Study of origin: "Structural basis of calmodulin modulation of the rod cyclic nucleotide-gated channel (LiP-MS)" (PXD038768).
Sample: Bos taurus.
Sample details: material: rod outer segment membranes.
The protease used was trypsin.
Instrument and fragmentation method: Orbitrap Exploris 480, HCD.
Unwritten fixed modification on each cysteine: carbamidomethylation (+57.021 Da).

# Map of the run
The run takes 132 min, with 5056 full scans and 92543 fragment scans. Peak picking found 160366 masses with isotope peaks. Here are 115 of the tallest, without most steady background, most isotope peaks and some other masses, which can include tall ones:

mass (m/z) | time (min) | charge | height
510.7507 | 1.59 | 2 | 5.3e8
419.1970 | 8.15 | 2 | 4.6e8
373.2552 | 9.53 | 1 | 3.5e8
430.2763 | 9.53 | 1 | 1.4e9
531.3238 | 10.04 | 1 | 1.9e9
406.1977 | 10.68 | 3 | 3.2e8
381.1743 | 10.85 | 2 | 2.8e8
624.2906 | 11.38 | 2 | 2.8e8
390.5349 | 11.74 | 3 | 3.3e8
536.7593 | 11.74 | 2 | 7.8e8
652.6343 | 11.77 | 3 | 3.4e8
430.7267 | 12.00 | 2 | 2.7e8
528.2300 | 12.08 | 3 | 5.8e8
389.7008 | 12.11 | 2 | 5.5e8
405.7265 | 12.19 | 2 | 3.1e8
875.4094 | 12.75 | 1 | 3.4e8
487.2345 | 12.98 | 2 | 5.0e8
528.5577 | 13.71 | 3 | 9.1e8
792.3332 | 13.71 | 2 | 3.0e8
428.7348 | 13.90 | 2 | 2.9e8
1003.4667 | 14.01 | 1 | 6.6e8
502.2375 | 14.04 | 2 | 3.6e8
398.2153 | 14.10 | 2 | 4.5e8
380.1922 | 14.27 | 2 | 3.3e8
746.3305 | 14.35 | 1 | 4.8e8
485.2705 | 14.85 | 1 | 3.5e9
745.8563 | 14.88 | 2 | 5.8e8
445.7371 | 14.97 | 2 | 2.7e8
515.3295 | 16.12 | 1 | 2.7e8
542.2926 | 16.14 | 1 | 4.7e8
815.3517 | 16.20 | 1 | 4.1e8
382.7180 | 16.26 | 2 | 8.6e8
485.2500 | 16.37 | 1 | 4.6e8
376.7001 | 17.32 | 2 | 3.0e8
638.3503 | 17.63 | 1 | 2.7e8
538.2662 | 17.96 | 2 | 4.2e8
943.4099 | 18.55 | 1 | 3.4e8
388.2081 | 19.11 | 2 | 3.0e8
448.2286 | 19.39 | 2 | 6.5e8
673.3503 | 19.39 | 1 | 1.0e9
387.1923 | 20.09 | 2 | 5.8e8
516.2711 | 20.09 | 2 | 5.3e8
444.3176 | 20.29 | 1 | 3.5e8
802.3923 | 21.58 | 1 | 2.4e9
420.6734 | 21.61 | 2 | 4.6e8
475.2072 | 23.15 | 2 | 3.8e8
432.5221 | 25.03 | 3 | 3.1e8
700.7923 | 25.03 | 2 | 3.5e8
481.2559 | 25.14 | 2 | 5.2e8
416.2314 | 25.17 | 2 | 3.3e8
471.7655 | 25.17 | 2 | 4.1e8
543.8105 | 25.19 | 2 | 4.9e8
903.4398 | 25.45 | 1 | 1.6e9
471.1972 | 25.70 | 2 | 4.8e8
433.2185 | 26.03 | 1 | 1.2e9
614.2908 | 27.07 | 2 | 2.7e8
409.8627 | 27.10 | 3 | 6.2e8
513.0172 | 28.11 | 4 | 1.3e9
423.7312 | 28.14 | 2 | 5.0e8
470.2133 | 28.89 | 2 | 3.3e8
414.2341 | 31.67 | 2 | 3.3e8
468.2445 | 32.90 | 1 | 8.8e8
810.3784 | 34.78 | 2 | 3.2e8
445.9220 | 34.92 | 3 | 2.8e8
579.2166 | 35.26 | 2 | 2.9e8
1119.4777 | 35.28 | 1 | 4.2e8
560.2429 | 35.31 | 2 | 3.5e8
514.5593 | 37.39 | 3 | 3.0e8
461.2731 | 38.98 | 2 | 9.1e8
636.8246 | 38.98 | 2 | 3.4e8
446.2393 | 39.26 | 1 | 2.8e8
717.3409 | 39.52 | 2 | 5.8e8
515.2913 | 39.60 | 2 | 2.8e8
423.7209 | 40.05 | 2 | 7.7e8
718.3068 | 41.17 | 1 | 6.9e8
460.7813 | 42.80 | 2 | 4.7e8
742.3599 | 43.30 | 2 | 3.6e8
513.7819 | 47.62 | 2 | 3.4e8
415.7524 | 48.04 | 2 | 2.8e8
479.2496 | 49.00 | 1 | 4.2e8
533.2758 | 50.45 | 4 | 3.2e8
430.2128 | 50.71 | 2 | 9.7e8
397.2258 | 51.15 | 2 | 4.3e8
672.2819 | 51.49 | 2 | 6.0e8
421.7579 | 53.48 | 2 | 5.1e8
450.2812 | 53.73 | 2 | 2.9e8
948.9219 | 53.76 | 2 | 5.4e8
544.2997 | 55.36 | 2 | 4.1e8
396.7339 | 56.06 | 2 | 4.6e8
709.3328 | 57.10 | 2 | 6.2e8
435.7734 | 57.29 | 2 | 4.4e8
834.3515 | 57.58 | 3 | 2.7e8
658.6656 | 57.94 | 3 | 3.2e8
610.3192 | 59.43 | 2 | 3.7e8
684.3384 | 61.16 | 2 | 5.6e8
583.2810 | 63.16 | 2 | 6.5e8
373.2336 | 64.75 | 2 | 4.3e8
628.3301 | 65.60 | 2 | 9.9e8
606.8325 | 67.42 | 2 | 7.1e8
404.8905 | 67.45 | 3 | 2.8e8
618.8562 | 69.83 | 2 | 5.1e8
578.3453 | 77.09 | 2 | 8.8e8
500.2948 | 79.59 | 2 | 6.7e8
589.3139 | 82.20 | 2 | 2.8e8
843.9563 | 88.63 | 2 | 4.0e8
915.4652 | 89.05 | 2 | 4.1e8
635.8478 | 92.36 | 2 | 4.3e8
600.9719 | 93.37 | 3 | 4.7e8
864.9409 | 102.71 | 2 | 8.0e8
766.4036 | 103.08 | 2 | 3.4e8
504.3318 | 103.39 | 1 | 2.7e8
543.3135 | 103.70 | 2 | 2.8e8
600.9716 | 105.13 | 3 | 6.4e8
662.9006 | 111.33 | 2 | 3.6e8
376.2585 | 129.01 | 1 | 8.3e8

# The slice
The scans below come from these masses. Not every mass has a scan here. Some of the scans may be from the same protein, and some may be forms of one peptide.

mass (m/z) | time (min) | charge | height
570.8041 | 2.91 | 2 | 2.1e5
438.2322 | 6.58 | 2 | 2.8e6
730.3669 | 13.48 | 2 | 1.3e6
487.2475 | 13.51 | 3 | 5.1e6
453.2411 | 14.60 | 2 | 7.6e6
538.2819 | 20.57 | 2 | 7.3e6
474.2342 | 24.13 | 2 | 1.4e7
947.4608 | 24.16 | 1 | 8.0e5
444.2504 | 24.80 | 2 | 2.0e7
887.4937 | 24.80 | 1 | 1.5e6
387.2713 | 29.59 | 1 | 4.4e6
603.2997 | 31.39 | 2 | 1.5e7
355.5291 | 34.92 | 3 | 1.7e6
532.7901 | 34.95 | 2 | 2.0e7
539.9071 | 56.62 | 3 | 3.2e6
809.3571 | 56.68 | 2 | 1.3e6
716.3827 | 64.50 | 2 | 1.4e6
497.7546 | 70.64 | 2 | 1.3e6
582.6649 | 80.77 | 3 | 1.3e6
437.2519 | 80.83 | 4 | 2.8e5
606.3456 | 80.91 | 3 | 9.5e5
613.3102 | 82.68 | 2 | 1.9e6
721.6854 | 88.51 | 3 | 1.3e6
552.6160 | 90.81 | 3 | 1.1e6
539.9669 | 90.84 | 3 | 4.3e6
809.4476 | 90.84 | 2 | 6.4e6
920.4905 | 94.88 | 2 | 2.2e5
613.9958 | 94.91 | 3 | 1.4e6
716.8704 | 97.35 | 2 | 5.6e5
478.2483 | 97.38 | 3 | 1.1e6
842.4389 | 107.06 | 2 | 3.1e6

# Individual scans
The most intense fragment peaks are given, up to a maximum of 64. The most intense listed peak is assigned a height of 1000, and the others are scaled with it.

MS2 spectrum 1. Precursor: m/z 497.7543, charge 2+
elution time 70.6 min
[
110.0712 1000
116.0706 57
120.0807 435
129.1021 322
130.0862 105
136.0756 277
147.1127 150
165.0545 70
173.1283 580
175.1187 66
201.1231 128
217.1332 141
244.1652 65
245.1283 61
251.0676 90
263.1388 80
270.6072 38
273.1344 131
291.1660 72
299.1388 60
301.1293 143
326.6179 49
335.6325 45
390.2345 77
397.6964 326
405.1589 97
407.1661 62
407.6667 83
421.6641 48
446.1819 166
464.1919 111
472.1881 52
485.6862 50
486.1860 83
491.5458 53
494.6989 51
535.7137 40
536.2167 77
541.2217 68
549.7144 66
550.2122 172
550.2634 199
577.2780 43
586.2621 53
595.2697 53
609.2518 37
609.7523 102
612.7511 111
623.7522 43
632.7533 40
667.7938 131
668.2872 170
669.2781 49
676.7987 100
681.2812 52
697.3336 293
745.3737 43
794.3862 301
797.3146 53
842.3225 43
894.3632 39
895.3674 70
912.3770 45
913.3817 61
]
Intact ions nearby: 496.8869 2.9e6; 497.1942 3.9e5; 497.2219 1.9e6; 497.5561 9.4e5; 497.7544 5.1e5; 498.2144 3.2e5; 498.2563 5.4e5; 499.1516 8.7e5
Candidates, best first:
* SLPFCVGSK | near certain
Marked peaks: 120.0807 = imm(F) | 129.1021 = y1-H2O | 130.0862 = y1-NH3 | 147.1127 = y1 | 173.1283 = a2 | 201.1231 = b2 | 291.1660 = y3 | 390.2345 = y4 | 397.6964 = y7++ | 405.1589 = int PFC | 550.2634 = y5 | 697.3336 = y6 | 794.3862 = y7

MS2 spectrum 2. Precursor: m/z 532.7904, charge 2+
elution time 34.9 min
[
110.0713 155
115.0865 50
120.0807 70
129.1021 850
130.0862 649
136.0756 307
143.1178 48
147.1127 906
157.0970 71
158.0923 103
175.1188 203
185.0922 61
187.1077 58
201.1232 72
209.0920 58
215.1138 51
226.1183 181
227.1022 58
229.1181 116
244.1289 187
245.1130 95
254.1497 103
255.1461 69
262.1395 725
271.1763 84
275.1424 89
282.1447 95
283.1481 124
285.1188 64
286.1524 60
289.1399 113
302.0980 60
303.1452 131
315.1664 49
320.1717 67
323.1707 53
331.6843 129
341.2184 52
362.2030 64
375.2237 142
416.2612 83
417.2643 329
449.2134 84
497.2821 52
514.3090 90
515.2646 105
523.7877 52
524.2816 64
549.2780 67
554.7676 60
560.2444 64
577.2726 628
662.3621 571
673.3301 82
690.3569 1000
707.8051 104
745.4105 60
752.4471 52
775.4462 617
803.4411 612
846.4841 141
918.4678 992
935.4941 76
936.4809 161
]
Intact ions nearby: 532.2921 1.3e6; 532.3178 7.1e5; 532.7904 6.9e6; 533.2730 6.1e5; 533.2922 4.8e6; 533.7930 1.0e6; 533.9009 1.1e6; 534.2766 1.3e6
Candidates, best first:
* YREQLLDK | near certain
Marked peaks: 129.1021 = y1-H2O | 130.0862 = y1-NH3 | 136.0756 = imm(Y) | 147.1127 = y1 | 201.1232 = int LD-CO | 229.1181 = int LD | 244.1289 = y2-H2O | 245.1130 = y2-NH3 | 262.1395 = y2 | 286.1524 = int RE | 289.1399 = b4++ | 303.1452 = b2-NH3 | 320.1717 = b2 | 375.2237 = y3 | 449.2134 = b3 | 523.7877 = p-H2O++ | 524.2816 = p-NH3++ | 549.2780 = a4 | 560.2444 = b4-NH3 | 577.2726 = b4 | 662.3621 = a5 | 673.3301 = b5-NH3 | 690.3569 = b5 | 745.4105 = y6 | 775.4462 = a6 | 803.4411 = b6 | 918.4678 = b7

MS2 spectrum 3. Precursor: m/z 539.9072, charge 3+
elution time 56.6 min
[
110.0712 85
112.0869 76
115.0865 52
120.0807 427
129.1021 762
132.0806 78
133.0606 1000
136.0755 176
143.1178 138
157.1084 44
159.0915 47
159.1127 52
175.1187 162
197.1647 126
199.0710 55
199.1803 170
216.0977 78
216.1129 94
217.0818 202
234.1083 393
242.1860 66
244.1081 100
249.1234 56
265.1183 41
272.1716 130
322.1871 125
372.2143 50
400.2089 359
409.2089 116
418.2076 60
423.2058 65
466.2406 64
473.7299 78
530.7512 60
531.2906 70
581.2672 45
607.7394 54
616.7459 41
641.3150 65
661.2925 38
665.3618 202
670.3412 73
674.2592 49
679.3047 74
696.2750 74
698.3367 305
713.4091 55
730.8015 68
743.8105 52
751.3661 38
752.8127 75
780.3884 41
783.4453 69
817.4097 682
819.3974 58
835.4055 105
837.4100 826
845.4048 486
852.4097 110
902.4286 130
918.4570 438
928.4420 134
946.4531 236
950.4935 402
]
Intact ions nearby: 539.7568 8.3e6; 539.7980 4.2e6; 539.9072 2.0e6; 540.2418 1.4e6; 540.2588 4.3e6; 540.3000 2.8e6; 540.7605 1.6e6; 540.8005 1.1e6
Candidates, best first:
* ILDETQEAVDYQR and a calcium ion in place of two protons (+37.947 Da), position not fixed by the fragments | toss-up
Marked peaks: 112.0869 = imm(R-NH3) | 136.0755 = imm(Y) | 157.1084 = y1-H2O | 175.1187 = y1 | 199.1803 = a2 | 466.2406 = y3 | 581.2672 = y4 | 696.2750 = y11++ | 743.8105 = y12-H2O++ | 751.3661 = y6 | 752.8127 = y12++

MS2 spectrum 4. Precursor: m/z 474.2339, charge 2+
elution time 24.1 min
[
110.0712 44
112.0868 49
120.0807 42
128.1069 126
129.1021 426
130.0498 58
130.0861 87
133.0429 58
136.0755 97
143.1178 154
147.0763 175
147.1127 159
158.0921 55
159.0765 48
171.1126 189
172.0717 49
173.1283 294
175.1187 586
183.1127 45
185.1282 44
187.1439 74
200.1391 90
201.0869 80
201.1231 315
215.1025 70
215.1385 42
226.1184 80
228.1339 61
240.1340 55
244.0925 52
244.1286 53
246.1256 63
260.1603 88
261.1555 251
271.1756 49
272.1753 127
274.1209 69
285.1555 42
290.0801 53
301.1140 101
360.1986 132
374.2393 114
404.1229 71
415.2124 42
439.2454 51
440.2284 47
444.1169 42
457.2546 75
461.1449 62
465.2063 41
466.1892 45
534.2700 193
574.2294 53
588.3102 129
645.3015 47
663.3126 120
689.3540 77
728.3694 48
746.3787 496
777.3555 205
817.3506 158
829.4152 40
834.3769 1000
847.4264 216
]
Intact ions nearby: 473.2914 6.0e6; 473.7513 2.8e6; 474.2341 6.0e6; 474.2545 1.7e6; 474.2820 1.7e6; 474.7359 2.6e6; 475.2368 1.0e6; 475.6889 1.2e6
Candidates, best first:
* IGNECLNK | near certain
Marked peaks: 129.1021 = y1-H2O | 130.0861 = y1-NH3 | 133.0429 = imm(C(cam)) | 143.1178 = a2 | 147.1127 = y1 | 171.1126 = b2 | 244.1286 = y2-NH3 | 261.1555 = y2 | 285.1555 = b3 | 301.1140 = int GNE | 374.2393 = y3 | 404.1229 = int NEC | 461.1449 = int GNEC | 534.2700 = y4 | 574.2294 = b5 | 645.3015 = y5-H2O | 663.3126 = y5 | 777.3555 = y6 | 817.3506 = y7-NH3 | 834.3769 = y7

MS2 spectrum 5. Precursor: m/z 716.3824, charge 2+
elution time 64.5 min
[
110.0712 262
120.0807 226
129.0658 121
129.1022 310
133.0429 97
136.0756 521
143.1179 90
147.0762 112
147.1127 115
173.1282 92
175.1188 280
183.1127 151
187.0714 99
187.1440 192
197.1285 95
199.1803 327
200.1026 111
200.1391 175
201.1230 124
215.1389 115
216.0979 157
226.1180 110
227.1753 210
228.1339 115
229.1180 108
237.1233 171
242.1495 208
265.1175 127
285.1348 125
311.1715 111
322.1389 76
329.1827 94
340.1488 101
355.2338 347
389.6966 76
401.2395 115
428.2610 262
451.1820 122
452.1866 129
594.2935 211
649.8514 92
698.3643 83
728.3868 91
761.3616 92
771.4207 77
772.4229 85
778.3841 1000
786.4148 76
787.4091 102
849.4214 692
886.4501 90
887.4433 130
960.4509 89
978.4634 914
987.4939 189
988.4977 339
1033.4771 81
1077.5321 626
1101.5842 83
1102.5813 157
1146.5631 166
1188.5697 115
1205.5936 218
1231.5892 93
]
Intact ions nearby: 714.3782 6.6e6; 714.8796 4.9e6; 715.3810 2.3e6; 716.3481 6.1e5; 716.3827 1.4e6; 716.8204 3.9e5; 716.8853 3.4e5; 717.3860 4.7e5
Candidates, best first:
* LLQVEAPSQYQR | near certain
Marked peaks: 136.0756 = imm(Y) | 175.1188 = y1 | 199.1803 = a2 | 200.1391 = int QV-CO | 201.1230 = int VE-CO | 216.0979 = int SQ | 227.1753 = b2 | 228.1339 = int QV | 229.1180 = int VE | 242.1495 = int LQ | 355.2338 = b3 | 389.6966 = y6++ | 594.2935 = y4 | 761.3616 = y6-NH3 | 778.3841 = y6 | 849.4214 = y7 | 960.4509 = y8-H2O | 978.4634 = y8 | 1077.5321 = y9 | 1188.5697 = y10-NH3 | 1205.5936 = y10

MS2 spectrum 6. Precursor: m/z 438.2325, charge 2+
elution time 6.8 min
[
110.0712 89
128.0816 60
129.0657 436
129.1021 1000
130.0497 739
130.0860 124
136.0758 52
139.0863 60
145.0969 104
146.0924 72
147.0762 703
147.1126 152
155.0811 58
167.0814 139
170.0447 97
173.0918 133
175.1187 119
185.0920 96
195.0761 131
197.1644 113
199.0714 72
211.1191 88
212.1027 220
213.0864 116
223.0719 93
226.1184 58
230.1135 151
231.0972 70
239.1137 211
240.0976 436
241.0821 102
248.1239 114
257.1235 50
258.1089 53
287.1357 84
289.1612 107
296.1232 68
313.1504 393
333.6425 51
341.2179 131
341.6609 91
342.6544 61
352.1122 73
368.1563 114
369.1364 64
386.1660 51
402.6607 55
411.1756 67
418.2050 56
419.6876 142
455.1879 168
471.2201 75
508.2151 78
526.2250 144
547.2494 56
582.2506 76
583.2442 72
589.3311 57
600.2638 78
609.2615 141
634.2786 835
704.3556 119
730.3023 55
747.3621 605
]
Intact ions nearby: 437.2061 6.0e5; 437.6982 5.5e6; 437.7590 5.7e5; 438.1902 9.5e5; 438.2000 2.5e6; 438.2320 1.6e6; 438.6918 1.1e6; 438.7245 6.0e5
Candidates, best first:
* KLSEENR | near certain
Marked peaks: 175.1187 = y1 | 289.1612 = y2 | 418.2050 = y3 | 547.2494 = y4 | 634.2786 = y5 | 747.3621 = y6

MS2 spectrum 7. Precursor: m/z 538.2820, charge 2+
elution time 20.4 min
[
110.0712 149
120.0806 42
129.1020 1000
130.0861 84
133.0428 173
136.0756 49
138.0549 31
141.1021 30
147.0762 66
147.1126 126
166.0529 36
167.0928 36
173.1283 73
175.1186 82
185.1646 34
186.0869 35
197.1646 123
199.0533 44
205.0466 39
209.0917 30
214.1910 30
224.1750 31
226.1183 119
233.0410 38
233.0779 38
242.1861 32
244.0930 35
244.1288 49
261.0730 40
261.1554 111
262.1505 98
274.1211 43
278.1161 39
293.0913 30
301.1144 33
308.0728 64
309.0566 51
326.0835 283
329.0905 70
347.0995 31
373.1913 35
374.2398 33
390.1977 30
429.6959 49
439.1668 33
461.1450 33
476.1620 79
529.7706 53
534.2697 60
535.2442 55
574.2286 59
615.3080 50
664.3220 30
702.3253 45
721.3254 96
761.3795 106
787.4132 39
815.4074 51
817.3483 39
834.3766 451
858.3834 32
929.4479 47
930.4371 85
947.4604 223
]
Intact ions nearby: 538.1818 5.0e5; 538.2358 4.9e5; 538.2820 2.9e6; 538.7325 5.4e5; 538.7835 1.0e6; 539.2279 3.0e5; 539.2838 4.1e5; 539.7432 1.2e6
Compared with scan 4, this peptide measures about 128.10 Da heavier. Recurring here: scan 4's y1, y2, y3, y4 and y7. Shifted by that mass: that scan's b5 to 702.3253 (b6 here).
Candidates, best first:
* KIGNECLNK | near certain
Marked peaks: 129.1020 = y1-H2O | 130.0861 = y1-NH3 | 133.0428 = imm(C(cam)) | 147.1126 = y1 | 214.1910 = a2 | 224.1750 = b2-H2O | 242.1861 = b2 | 244.1288 = y2-NH3 | 261.1554 = y2 | 301.1144 = int GNE | 374.2398 = y3 | 461.1450 = int GNEC | 529.7706 = p-NH3++ | 534.2697 = y4 | 702.3253 = b6 | 787.4132 = a7 | 815.4074 = b7 | 817.3483 = y7-NH3 | 834.3766 = y7 | 929.4479 = b8 | 930.4371 = y8-NH3 | 947.4604 = y8

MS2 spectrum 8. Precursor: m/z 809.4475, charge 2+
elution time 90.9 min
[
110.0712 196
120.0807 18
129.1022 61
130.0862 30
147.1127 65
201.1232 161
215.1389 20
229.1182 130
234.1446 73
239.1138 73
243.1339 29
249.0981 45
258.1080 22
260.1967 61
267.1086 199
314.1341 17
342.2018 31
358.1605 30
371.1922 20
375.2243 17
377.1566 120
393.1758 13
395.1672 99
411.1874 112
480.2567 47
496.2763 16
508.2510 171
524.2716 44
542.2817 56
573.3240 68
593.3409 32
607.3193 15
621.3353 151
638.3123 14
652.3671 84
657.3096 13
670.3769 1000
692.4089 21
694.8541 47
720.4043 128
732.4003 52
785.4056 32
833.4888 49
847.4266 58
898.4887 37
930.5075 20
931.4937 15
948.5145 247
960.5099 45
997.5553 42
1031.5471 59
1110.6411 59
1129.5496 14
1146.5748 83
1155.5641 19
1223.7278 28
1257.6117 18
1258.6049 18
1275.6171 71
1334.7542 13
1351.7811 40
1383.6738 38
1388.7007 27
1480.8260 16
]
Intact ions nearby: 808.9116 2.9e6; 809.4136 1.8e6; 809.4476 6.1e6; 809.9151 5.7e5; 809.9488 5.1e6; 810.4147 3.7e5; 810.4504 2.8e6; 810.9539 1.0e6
Candidates, best first:
* HEQILVLDPPTDLK | near certain
Marked peaks: 110.0712 = imm(H) | 129.1022 = y1-H2O | 130.0862 = y1-NH3 | 147.1127 = y1 | 239.1138 = a2 | 249.0981 = b2-H2O | 258.1080 = int EQ | 260.1967 = y2 | 267.1086 = b2 | 314.1341 = int PTD | 371.1922 = int EQI | 375.2243 = y3 | 377.1566 = b3-H2O | 395.1672 = b3 | 411.1874 = int DPPT | 480.2567 = a4 | 508.2510 = b4 | 524.2716 = int PPTDL | 573.3240 = y5 | 593.3409 = a5 | 621.3353 = b5 | 652.3671 = y6-H2O | 670.3769 = y6 | 692.4089 = a6 | 720.4043 = b6 | 732.4003 = y13-NH3++ | 785.4056 = y7 | 833.4888 = b7 | 898.4887 = y8 | 930.5075 = b8-H2O | 931.4937 = b8-NH3 | 948.5145 = b8 | 997.5553 = y9 | 1110.6411 = y10 | 1223.7278 = y11 | 1334.7542 = y12-NH3 | 1351.7811 = y12 | 1480.8260 = y13
Apparently also in the isolation window: DILEDAIDNRLDSK, charge 2, m/z 808.91; its peaks: 229.1182 = b2 | 234.1446 = y2 | 342.2018 = b3 | 657.3096 = b6 | 847.4266 = y7 | 960.5099 = y8 | 1031.5471 = y9 | 1146.5748 = y10 | 1155.5641 = b10 | 1275.6171 = y11 | 1383.6738 = b12 | 1388.7007 = y12

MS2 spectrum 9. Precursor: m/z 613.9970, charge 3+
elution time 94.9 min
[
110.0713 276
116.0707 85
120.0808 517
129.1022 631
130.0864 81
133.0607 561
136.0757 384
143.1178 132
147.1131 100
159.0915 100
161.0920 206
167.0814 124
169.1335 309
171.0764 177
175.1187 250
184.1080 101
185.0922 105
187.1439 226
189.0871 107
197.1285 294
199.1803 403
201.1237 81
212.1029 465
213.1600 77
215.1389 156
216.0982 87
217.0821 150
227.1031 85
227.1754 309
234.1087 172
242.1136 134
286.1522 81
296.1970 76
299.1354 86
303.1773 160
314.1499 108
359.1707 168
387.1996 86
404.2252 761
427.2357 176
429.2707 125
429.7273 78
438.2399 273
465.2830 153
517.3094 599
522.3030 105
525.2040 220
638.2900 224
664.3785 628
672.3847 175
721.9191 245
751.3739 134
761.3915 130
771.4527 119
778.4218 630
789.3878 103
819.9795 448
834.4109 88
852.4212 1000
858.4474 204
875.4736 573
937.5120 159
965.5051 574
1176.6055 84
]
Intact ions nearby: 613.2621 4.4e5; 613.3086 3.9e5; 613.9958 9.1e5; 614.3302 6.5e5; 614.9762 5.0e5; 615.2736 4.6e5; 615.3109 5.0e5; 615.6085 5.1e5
Candidates, best first:
* TILHGGTGDLPNFITGAR | near certain
Marked peaks: 110.0713 = imm(H) | 120.0808 = imm(F) | 175.1187 = y1 | 184.1080 = int PN-CO | 187.1439 = a2 | 197.1285 = b2-H2O | 199.1803 = int IL-CO | 212.1029 = int PN | 215.1389 = b2 | 216.0982 = int GGT | 227.1754 = int IL | 286.1522 = y3-NH3 | 303.1773 = y3 | 359.1707 = int PNF | 387.1996 = y4-NH3 | 404.2252 = y4 | 429.7273 = y8-NH3++ | 438.2399 = y8++ | 465.2830 = b4 | 517.3094 = y5 | 522.3030 = b5 | 664.3785 = y6 | 761.3915 = y7-NH3 | 778.4218 = y7 | 834.4109 = b9-H2O | 852.4212 = b9 | 858.4474 = y8-NH3 | 875.4736 = y8 | 937.5120 = a10 | 965.5051 = b10 | 1176.6055 = b12

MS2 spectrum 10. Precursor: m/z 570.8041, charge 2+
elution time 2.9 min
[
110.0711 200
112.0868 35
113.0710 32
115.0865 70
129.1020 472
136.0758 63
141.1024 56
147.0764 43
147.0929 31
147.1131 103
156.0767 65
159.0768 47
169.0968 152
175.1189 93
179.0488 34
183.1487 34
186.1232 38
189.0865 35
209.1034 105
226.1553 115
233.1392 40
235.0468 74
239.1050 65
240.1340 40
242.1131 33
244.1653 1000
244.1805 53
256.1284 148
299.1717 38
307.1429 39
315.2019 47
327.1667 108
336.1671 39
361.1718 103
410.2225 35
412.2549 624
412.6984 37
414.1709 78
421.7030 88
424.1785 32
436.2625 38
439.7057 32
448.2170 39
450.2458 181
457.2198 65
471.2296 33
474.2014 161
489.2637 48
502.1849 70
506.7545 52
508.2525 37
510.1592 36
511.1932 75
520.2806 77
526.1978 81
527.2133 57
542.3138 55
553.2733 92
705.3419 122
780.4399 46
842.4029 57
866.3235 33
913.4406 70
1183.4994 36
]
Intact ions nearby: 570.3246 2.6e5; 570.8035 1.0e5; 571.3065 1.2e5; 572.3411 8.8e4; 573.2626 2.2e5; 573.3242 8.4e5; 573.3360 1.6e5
Candidates, best first:
* KVAHSEKPGST | near certain
Marked peaks: 110.0711 = imm(H) | 189.0865 = y2-H2O | 361.1718 = y4 | 412.6984 = y8-H2O++ | 421.7030 = y8++ | 436.2625 = b4 | 448.2170 = y9-H2O++ | 457.2198 = y9++ | 489.2637 = y5 | 506.7545 = y10++ | 705.3419 = y7 | 780.4399 = b7 | 842.4029 = y8 | 913.4406 = y9

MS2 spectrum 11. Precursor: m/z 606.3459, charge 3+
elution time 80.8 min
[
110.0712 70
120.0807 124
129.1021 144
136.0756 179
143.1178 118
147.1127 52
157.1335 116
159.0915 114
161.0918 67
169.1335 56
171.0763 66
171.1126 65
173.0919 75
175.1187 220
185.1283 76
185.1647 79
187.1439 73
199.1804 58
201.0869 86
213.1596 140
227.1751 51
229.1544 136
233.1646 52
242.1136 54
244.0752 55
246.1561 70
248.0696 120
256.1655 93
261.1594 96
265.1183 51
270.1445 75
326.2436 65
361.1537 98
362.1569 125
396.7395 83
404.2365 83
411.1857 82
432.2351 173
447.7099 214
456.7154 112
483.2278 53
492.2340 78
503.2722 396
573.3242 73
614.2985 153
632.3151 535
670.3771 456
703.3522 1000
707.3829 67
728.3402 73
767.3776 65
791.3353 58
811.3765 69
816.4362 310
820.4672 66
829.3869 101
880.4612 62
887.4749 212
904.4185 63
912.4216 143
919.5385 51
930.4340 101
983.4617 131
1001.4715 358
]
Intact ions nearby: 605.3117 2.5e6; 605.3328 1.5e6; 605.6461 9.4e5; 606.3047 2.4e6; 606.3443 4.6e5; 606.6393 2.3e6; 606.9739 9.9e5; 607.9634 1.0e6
Against scan 8, the neutral mass is about 199.14 Da heavier. The peaks in common include scan 8's y1, y5 and y6. Shifted by that mass: that scan's b4 to 707.3829 (b6 here), b5 to 820.4672 (b7 here), b6 to 919.5385 (b8 here).
Candidates, best first:
* AKHEQILVLDPPTDLK | likely
Marked peaks: 110.0712 = imm(H) | 129.1021 = y1-H2O | 147.1127 = y1 | 573.3242 = y5 | 670.3771 = y6 | 707.3829 = b6 | 820.4672 = b7 | 919.5385 = b8

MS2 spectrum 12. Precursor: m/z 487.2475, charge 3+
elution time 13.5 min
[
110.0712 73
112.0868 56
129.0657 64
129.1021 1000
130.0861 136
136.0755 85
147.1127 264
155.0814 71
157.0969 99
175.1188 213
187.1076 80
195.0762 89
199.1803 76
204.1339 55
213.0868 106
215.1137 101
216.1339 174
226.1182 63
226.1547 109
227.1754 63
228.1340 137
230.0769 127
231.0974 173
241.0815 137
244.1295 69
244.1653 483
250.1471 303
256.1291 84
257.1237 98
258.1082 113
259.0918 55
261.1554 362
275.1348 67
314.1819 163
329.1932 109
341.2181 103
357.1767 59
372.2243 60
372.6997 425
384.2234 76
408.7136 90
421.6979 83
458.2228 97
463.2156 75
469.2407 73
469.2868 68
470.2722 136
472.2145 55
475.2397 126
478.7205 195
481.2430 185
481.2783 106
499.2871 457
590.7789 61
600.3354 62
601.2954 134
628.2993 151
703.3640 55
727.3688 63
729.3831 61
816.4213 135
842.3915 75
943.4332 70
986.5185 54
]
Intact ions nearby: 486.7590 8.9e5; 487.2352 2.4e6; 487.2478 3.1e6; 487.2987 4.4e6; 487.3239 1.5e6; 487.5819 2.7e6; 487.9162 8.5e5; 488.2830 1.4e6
Candidates, best first:
* EESKKEETPGTPK | near certain
Marked peaks: 129.1021 = y1-H2O | 130.0861 = y1-NH3 | 147.1127 = y1 | 226.1547 = y2-H2O | 231.0974 = a2 | 241.0815 = b2-H2O | 244.1653 = y2 | 250.1471 = y5++ | 256.1291 = int TPG | 259.0918 = b2 | 357.1767 = b6-H2O++ | 384.2234 = y4-H2O | 421.6979 = b7-H2O++ | 481.2430 = p-H2O+++ | 481.2783 = y5-H2O | 499.2871 = y5 | 600.3354 = y6 | 729.3831 = y7 | 842.3915 = b7-H2O | 943.4332 = b8-H2O | 986.5185 = y9

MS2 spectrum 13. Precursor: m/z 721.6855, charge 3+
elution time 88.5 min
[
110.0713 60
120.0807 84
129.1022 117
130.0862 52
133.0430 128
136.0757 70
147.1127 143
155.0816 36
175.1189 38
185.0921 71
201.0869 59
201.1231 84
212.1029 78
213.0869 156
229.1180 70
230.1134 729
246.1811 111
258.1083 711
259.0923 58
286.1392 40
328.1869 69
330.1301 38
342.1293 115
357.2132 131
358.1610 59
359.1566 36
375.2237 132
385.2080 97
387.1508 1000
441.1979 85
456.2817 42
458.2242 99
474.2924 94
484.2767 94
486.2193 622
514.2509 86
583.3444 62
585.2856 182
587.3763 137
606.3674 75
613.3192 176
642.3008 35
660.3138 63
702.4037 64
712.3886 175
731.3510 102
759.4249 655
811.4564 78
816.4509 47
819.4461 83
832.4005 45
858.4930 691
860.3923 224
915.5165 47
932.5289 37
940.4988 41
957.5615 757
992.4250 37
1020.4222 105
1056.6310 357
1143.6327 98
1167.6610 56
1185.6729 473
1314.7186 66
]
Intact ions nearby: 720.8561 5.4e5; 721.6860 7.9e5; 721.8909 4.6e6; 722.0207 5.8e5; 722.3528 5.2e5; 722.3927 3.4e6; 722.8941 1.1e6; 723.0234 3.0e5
Candidates, best first:
* RCELTAECPNLTESLLEK | very likely
Marked peaks: 129.1022 = y1-H2O | 130.0862 = y1-NH3 | 133.0430 = imm(C(cam)) | 147.1127 = y1 | 642.3008 = b5-H2O | 660.3138 = b5 | 731.3510 = b6 | 819.4461 = y7 | 832.4005 = a7 | 860.3923 = b7 | 932.5289 = y8 | 992.4250 = a8 | 1020.4222 = b8 | 1143.6327 = y10

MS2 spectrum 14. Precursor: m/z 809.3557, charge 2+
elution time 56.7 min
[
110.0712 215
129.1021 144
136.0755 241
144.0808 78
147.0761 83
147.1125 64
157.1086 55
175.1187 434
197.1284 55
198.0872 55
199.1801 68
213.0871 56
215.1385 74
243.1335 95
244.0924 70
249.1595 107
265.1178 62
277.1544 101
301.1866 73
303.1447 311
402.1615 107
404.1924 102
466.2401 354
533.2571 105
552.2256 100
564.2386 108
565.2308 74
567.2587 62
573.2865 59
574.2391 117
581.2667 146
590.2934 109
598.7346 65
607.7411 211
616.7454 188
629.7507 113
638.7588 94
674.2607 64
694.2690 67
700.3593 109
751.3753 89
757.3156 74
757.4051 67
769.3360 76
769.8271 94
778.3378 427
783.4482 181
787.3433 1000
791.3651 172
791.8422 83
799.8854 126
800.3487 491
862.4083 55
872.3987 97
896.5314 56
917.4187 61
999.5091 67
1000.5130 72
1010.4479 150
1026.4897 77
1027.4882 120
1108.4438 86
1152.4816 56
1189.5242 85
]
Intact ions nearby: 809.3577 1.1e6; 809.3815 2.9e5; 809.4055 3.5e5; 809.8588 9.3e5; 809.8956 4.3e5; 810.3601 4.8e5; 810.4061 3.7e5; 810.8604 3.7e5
Candidates, best first:
* ILDETQEAVDYQR + a calcium ion in place of two protons (+37.947 Da) (site open) | very likely
Marked peaks: 136.0755 = imm(Y) | 157.1086 = y1-H2O | 175.1187 = y1 | 199.1801 = a2 | 466.2401 = y3 | 564.2386 = y4-NH3 | 565.2308 = y9-H2O++ | 574.2391 = y9++ | 581.2667 = y4 | 629.7507 = y10-H2O++ | 638.7588 = y10++ | 700.3593 = b6 | 751.3753 = y6 | 800.3487 = p-H2O++ | 1152.4816 = b10

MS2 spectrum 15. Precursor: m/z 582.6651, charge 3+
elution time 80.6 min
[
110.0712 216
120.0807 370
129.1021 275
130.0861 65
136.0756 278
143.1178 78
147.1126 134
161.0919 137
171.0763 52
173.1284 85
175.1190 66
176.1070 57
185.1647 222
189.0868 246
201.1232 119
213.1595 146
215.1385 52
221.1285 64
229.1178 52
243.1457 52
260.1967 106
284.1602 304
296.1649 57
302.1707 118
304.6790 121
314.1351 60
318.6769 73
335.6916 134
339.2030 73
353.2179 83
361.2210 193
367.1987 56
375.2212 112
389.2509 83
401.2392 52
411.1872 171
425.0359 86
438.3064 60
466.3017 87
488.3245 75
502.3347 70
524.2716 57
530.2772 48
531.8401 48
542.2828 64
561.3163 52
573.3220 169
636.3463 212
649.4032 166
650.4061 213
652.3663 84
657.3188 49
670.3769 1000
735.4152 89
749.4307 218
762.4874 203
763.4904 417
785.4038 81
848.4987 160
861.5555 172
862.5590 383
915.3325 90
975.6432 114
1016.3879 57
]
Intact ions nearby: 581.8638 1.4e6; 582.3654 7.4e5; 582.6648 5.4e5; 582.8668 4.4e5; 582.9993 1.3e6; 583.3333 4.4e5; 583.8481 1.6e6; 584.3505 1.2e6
Relative to scan 8, this peptide measures about 128.09 Da heavier. Recurring here: scan 8's y1, y2, y3, y5, y6 and y7. Moved by the same mass: that scan's b4 to 636.3463 (b5 here), b5 to 749.4307 (b6 here), b6 to 848.4987 (b7 here).
Candidates, best first:
* KHEQILVLDPPTDLK | near certain
Marked peaks: 110.0712 = imm(H) | 129.1021 = y1-H2O | 130.0861 = y1-NH3 | 147.1126 = y1 | 260.1967 = y2 | 314.1351 = int PTD | 318.6769 = b5++ | 335.6916 = y6++ | 375.2212 = y3 | 411.1872 = int DPPT | 524.2716 = int PPTDL | 573.3220 = y5 | 636.3463 = b5 | 652.3663 = y6-H2O | 670.3769 = y6 | 749.4307 = b6 | 785.4038 = y7 | 848.4987 = b7

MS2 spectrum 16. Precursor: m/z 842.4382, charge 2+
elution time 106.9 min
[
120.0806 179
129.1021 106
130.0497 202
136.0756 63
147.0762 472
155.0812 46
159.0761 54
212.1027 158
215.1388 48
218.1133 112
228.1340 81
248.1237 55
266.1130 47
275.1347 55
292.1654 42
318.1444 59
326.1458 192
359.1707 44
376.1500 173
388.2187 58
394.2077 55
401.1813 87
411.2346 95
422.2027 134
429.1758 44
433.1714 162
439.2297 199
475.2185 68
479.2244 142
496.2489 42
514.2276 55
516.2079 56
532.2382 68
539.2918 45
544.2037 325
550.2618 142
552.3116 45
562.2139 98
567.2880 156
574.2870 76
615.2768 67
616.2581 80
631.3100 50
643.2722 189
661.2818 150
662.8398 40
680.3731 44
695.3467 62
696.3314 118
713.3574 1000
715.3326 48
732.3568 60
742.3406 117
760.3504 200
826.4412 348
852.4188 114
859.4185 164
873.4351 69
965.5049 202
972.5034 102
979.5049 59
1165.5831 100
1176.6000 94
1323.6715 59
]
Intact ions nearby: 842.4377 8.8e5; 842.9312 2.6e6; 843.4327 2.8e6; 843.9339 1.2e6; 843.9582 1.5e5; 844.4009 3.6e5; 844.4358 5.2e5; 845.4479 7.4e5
Compared with scan 9, this peptide measures about 156.11 Da lighter. Recurring here: scan 9's b2, b9, b10 and b12. Moved by the same mass: that scan's y4 to 248.1237 (y3 here).
Candidates, best first:
* TILHGGTGDLPNFITGA | near certain
Marked peaks: 120.0806 = imm(F) | 147.0762 = y2 | 215.1388 = b2 | 248.1237 = y3 | 680.3731 = b7 | 852.4188 = b9 | 965.5049 = b10 | 1176.6000 = b12 | 1323.6715 = b13

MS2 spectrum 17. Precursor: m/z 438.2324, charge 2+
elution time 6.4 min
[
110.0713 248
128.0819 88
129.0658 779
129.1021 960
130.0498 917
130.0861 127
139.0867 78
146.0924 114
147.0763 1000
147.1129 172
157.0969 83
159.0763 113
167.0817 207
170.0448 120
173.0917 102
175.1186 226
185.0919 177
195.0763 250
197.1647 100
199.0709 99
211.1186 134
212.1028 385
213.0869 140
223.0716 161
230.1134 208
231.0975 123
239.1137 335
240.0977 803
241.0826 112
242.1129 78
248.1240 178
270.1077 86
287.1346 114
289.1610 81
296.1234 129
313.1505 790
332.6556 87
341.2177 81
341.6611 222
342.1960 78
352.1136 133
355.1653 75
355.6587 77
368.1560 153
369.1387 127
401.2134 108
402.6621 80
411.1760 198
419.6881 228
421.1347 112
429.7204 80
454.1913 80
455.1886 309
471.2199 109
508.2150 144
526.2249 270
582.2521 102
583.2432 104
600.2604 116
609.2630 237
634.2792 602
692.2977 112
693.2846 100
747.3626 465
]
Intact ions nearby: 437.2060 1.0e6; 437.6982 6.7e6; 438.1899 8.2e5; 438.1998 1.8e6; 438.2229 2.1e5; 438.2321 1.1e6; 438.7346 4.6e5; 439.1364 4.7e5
Same precursor as scan 6 and at about the same time. The peaks in common include that scan's y1, y2, y5 and y6.
Candidates, best first:
* KLSEENR | likely
Marked peaks: 175.1186 = y1 | 289.1610 = y2 | 429.7204 = p-NH3++ | 634.2792 = y5 | 747.3626 = y6

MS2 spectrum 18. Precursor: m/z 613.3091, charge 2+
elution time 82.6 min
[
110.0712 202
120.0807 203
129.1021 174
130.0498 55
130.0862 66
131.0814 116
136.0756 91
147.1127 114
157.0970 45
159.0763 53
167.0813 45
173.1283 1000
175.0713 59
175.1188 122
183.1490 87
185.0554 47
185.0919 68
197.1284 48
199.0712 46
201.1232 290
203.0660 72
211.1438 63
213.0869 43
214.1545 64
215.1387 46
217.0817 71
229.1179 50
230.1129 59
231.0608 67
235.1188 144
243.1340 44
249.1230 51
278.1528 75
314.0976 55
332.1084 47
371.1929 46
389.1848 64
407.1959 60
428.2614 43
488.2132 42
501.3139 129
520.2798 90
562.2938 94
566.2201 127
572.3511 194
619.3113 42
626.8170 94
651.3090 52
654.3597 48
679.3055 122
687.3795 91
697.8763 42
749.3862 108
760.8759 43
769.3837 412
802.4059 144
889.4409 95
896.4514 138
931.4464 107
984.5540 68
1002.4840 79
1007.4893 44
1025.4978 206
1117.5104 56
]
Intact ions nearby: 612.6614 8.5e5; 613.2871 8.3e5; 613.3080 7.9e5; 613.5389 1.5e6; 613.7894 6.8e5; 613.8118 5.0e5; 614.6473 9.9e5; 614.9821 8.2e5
Candidates, best first:
* SIEFTQIEMK | near certain
Marked peaks: 120.0807 = imm(F) | 129.1021 = y1-H2O | 130.0862 = y1-NH3 | 147.1127 = y1 | 173.1283 = a2 | 201.1232 = b2 | 215.1387 = int IE-CO | 230.1129 = int TQ | 243.1340 = int IE | 249.1230 = int FT | 278.1528 = y2 | 371.1929 = int QIE | 389.1848 = y3-H2O | 407.1959 = y3 | 520.2798 = y4 | 749.3862 = y6 | 896.4514 = y7 | 931.4464 = b8-NH3 | 1007.4893 = y8-H2O | 1025.4978 = y8

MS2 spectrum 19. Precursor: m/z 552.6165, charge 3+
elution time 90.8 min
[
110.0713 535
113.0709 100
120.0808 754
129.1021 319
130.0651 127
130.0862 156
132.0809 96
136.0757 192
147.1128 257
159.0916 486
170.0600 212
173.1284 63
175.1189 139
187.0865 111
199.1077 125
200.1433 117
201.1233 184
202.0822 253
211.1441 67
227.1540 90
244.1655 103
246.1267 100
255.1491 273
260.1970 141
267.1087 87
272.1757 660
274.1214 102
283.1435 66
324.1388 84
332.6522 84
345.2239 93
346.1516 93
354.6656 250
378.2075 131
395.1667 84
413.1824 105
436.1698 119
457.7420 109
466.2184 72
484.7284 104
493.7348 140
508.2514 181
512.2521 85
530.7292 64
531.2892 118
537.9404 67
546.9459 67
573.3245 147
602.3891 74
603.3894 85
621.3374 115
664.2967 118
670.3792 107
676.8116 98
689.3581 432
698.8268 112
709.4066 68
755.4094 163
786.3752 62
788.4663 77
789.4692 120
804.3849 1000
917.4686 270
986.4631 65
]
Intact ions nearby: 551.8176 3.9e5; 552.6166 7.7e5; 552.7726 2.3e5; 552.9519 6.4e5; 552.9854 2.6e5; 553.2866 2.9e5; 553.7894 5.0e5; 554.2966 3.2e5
Against scan 8, this peptide measures about 37.95 Da heavier. Recurring here: that scan's b2, b3, b4, b5, y1, y2, y5 and y6. Moved by the same mass: that scan's b8 to 986.4631.
Candidates, best first:
* HEQILVLDPPTDLK plus a calcium ion in place of two protons (+37.947 Da), site not determined | very likely
Marked peaks: 110.0713 = imm(H) | 129.1021 = y1-H2O | 130.0862 = y1-NH3 | 147.1128 = y1 | 260.1970 = y2 | 267.1087 = b2 | 395.1667 = b3 | 484.7284 = b8-H2O++ | 493.7348 = b8++ | 508.2514 = b4 | 546.9459 = p-NH3+++ | 573.3245 = y5 | 621.3374 = b5 | 670.3792 = y6 | 698.8268 = b12++ | 986.4631 = b8

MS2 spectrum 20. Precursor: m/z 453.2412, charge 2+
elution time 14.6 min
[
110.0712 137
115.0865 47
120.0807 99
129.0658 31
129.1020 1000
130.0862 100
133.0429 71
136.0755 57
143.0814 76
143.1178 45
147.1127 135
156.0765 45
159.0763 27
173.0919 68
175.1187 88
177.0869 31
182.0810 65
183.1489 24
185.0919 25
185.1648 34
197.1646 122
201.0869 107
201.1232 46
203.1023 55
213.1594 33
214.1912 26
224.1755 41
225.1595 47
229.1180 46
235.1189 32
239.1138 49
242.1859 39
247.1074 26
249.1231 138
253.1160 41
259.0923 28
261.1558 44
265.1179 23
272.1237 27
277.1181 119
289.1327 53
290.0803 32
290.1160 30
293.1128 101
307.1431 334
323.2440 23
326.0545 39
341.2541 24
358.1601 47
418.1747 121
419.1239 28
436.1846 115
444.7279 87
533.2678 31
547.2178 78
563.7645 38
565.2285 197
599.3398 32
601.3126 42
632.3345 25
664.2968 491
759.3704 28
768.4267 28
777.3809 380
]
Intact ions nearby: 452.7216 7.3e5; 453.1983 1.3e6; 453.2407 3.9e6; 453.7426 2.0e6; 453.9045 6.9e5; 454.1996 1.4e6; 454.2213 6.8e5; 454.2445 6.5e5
Candidates, best first:
* KLVEECK | near certain
Marked peaks: 129.1020 = y1-H2O | 130.0862 = y1-NH3 | 133.0429 = imm(C(cam)) | 147.1127 = y1 | 185.1648 = int LV-CO | 201.1232 = int VE-CO | 213.1594 = int LV | 214.1912 = a2 | 224.1755 = b2-H2O | 225.1595 = b2-NH3 | 229.1180 = int VE | 242.1859 = b2 | 259.0923 = int EE | 289.1327 = y2-H2O | 290.0803 = int EC | 290.1160 = y2-NH3 | 307.1431 = y2 | 323.2440 = b3-H2O | 341.2541 = b3 | 358.1601 = int VEE | 418.1747 = y3-H2O | 419.1239 = int EEC | 436.1846 = y3 | 444.7279 = p-NH3++ | 547.2178 = y4-H2O | 565.2285 = y4 | 599.3398 = b5 | 664.2968 = y5 | 759.3704 = b6 | 777.3809 = y6

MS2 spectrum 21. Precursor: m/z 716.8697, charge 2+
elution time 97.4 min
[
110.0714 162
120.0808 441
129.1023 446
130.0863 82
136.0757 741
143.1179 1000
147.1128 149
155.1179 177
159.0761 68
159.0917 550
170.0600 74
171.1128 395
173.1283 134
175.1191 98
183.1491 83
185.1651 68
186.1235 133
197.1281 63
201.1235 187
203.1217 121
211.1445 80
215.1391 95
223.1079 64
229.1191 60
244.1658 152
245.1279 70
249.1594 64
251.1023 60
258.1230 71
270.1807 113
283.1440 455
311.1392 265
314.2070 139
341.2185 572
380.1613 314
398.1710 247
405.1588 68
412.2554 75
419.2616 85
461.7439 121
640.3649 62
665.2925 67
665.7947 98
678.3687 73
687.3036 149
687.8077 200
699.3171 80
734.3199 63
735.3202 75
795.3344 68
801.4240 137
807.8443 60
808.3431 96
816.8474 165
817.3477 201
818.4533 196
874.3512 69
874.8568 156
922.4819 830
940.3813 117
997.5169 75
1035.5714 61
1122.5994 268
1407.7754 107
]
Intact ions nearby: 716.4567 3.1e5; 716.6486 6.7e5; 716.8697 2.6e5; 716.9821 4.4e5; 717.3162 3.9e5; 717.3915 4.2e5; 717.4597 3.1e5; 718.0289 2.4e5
Candidates, best first:
* YFSLPFCVGSKK | near certain
Marked peaks: 120.0808 = imm(F) | 129.1023 = y1-H2O | 130.0863 = y1-NH3 | 136.0757 = imm(Y) | 147.1128 = y1 | 283.1440 = a2 | 311.1392 = b2 | 380.1613 = b3-H2O | 398.1710 = b3 | 405.1588 = int PFC | 419.2616 = y4 | 461.7439 = y8++ | 922.4819 = y8 | 1035.5714 = y9 | 1122.5994 = y10

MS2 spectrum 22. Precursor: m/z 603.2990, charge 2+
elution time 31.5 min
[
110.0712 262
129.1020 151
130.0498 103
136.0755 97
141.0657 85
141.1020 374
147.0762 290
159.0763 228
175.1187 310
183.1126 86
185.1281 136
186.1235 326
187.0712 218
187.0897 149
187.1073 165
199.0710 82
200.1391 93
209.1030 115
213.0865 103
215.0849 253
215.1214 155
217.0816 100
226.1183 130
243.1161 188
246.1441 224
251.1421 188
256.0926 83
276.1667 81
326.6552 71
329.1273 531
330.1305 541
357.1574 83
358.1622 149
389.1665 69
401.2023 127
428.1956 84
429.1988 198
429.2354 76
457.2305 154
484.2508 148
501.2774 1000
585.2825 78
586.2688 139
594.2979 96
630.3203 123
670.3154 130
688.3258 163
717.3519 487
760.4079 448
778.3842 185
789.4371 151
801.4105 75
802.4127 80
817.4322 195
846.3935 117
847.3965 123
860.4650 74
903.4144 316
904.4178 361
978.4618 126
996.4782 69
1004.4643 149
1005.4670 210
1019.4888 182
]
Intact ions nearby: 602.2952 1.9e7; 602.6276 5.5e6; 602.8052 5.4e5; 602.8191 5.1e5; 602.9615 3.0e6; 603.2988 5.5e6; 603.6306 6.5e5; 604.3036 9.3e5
Compared with scan 5, this peptide measures about 226.17 Da lighter. The peaks in common include that scan's y1, y4, y6 and y8.
Candidates, best first:
* QVEAPSQYQR | toss-up
Marked peaks: 136.0755 = imm(Y) | 175.1187 = y1 | 200.1391 = a2 | 594.2979 = y4 | 778.3842 = y6 | 903.4144 = b8 | 904.4178 = b8 13C | 978.4618 = y8

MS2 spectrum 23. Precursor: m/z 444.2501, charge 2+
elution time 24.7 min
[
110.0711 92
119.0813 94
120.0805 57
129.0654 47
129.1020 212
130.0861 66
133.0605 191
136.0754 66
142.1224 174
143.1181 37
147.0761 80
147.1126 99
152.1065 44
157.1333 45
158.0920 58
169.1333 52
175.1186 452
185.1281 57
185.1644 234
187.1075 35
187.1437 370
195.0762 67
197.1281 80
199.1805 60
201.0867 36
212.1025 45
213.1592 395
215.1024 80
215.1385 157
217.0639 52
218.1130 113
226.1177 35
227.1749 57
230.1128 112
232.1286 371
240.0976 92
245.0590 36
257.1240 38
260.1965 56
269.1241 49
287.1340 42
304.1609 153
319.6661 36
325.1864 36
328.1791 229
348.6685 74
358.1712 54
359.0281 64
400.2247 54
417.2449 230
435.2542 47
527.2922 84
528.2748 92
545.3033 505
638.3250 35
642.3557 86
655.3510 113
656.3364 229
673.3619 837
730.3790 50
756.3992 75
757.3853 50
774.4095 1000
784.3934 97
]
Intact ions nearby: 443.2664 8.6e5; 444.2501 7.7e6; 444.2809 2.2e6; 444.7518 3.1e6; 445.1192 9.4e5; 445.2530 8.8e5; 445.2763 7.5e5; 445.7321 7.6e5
Candidates, best first:
* ITQQLER | near certain
Marked peaks: 158.0920 = y1-NH3 | 175.1186 = y1 | 187.1437 = a2 | 197.1281 = b2-H2O | 212.1025 = int TQ-H2O | 215.1385 = b2 | 230.1128 = int TQ | 257.1240 = int QQ | 287.1340 = y2-NH3 | 304.1609 = y2 | 325.1864 = b3-H2O | 328.1791 = y5-H2O++ | 358.1712 = int TQQ | 417.2449 = y3 | 527.2922 = y4-H2O | 528.2748 = y4-NH3 | 545.3033 = y4 | 655.3510 = y5-H2O | 656.3364 = y5-NH3 | 673.3619 = y5 | 756.3992 = y6-H2O | 757.3853 = y6-NH3 | 774.4095 = y6

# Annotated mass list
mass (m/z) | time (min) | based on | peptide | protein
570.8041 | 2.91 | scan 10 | KVAHSEKPGST | VAPA
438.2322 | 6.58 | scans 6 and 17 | KLSEENR | VAPA
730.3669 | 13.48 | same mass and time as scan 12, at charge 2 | EESKKEETPGTPK | SEC62
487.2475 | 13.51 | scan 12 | EESKKEETPGTPK | SEC62
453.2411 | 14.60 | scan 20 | KLVEECK | VAPA
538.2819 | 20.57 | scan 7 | KIGNECLNK | CHMP6
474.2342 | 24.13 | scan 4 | IGNECLNK | CHMP6
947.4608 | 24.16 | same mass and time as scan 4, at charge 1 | IGNECLNK | CHMP6
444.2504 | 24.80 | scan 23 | ITQQLER | CHMP6
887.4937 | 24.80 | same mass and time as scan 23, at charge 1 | ITQQLER | CHMP6
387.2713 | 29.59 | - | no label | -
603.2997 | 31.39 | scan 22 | QVEAPSQYQR (uncertain) | AIPL1, if the peptide is right
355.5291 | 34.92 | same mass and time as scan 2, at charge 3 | YREQLLDK | CHMP6
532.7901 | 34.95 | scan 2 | YREQLLDK | CHMP6
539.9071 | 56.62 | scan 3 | ILDETQEAVDYQR with a calcium ion in place of two protons (+37.947 Da) (unlocalised) (only a guess) | CHMP6, if the peptide is right
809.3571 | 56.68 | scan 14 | ILDETQEAVDYQR + a calcium ion in place of two protons (+37.947 Da) (site open) | CHMP6
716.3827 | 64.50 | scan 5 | LLQVEAPSQYQR | AIPL1
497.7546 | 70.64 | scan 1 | SLPFCVGSK | TM9SF3
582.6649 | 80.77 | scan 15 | KHEQILVLDPPTDLK | VAPA
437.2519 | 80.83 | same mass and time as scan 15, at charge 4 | KHEQILVLDPPTDLK | VAPA
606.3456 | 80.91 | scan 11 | AKHEQILVLDPPTDLK (uncertain) | VAPA, if the peptide is right
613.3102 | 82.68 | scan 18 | SIEFTQIEMK | CHMP6
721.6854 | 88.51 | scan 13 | RCELTAECPNLTESLLEK | CRYBB3
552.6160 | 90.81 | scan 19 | HEQILVLDPPTDLK, carrying a calcium ion in place of two protons (+37.947 Da) at an undetermined site | VAPA
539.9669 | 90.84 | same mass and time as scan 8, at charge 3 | HEQILVLDPPTDLK | VAPA
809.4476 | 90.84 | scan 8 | HEQILVLDPPTDLK | VAPA
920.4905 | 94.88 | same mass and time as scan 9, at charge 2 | TILHGGTGDLPNFITGAR | AIPL1
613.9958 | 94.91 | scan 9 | TILHGGTGDLPNFITGAR | AIPL1
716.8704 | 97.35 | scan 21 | YFSLPFCVGSKK | TM9SF3
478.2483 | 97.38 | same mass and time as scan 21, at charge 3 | YFSLPFCVGSKK | TM9SF3
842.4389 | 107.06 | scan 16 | TILHGGTGDLPNFITGA | AIPL1

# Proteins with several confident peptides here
- Scans 1 and 21: 2 peptides of Transmembrane 9 superfamily member (TM9SF3, E1BMF1). These scans cover residues 58-69 of its 587 residues.
- Scans 2, 4, 7, 14, 18 and 23: 6 peptides of Charged multivesicular body protein 6 (CHMP6, A0AAA9TUU3). These scans cover residues 37-43, 69-76, 90-99, 105-113 and 126-138 of its 233 residues. Scan 3 may belong here too.
- Scans 5, 9 and 16: 3 peptides of Aryl-hydrocarbon-interacting protein-like 1 (AIPL1, Q95MP1). These scans cover residues 15-32 and 153-164 of its 328 residues. Scan 22 may belong here too.
- Scans 6, 8, 10, 15, 19 and 20: 5 peptides of Vesicle-associated membrane protein-associated protein A (VAPA, Q0VCY1). These scans cover residues 10-24, 174-180, 188-194 and 205-215 of its 249 residues. Scans 11 and 17 may belong here too.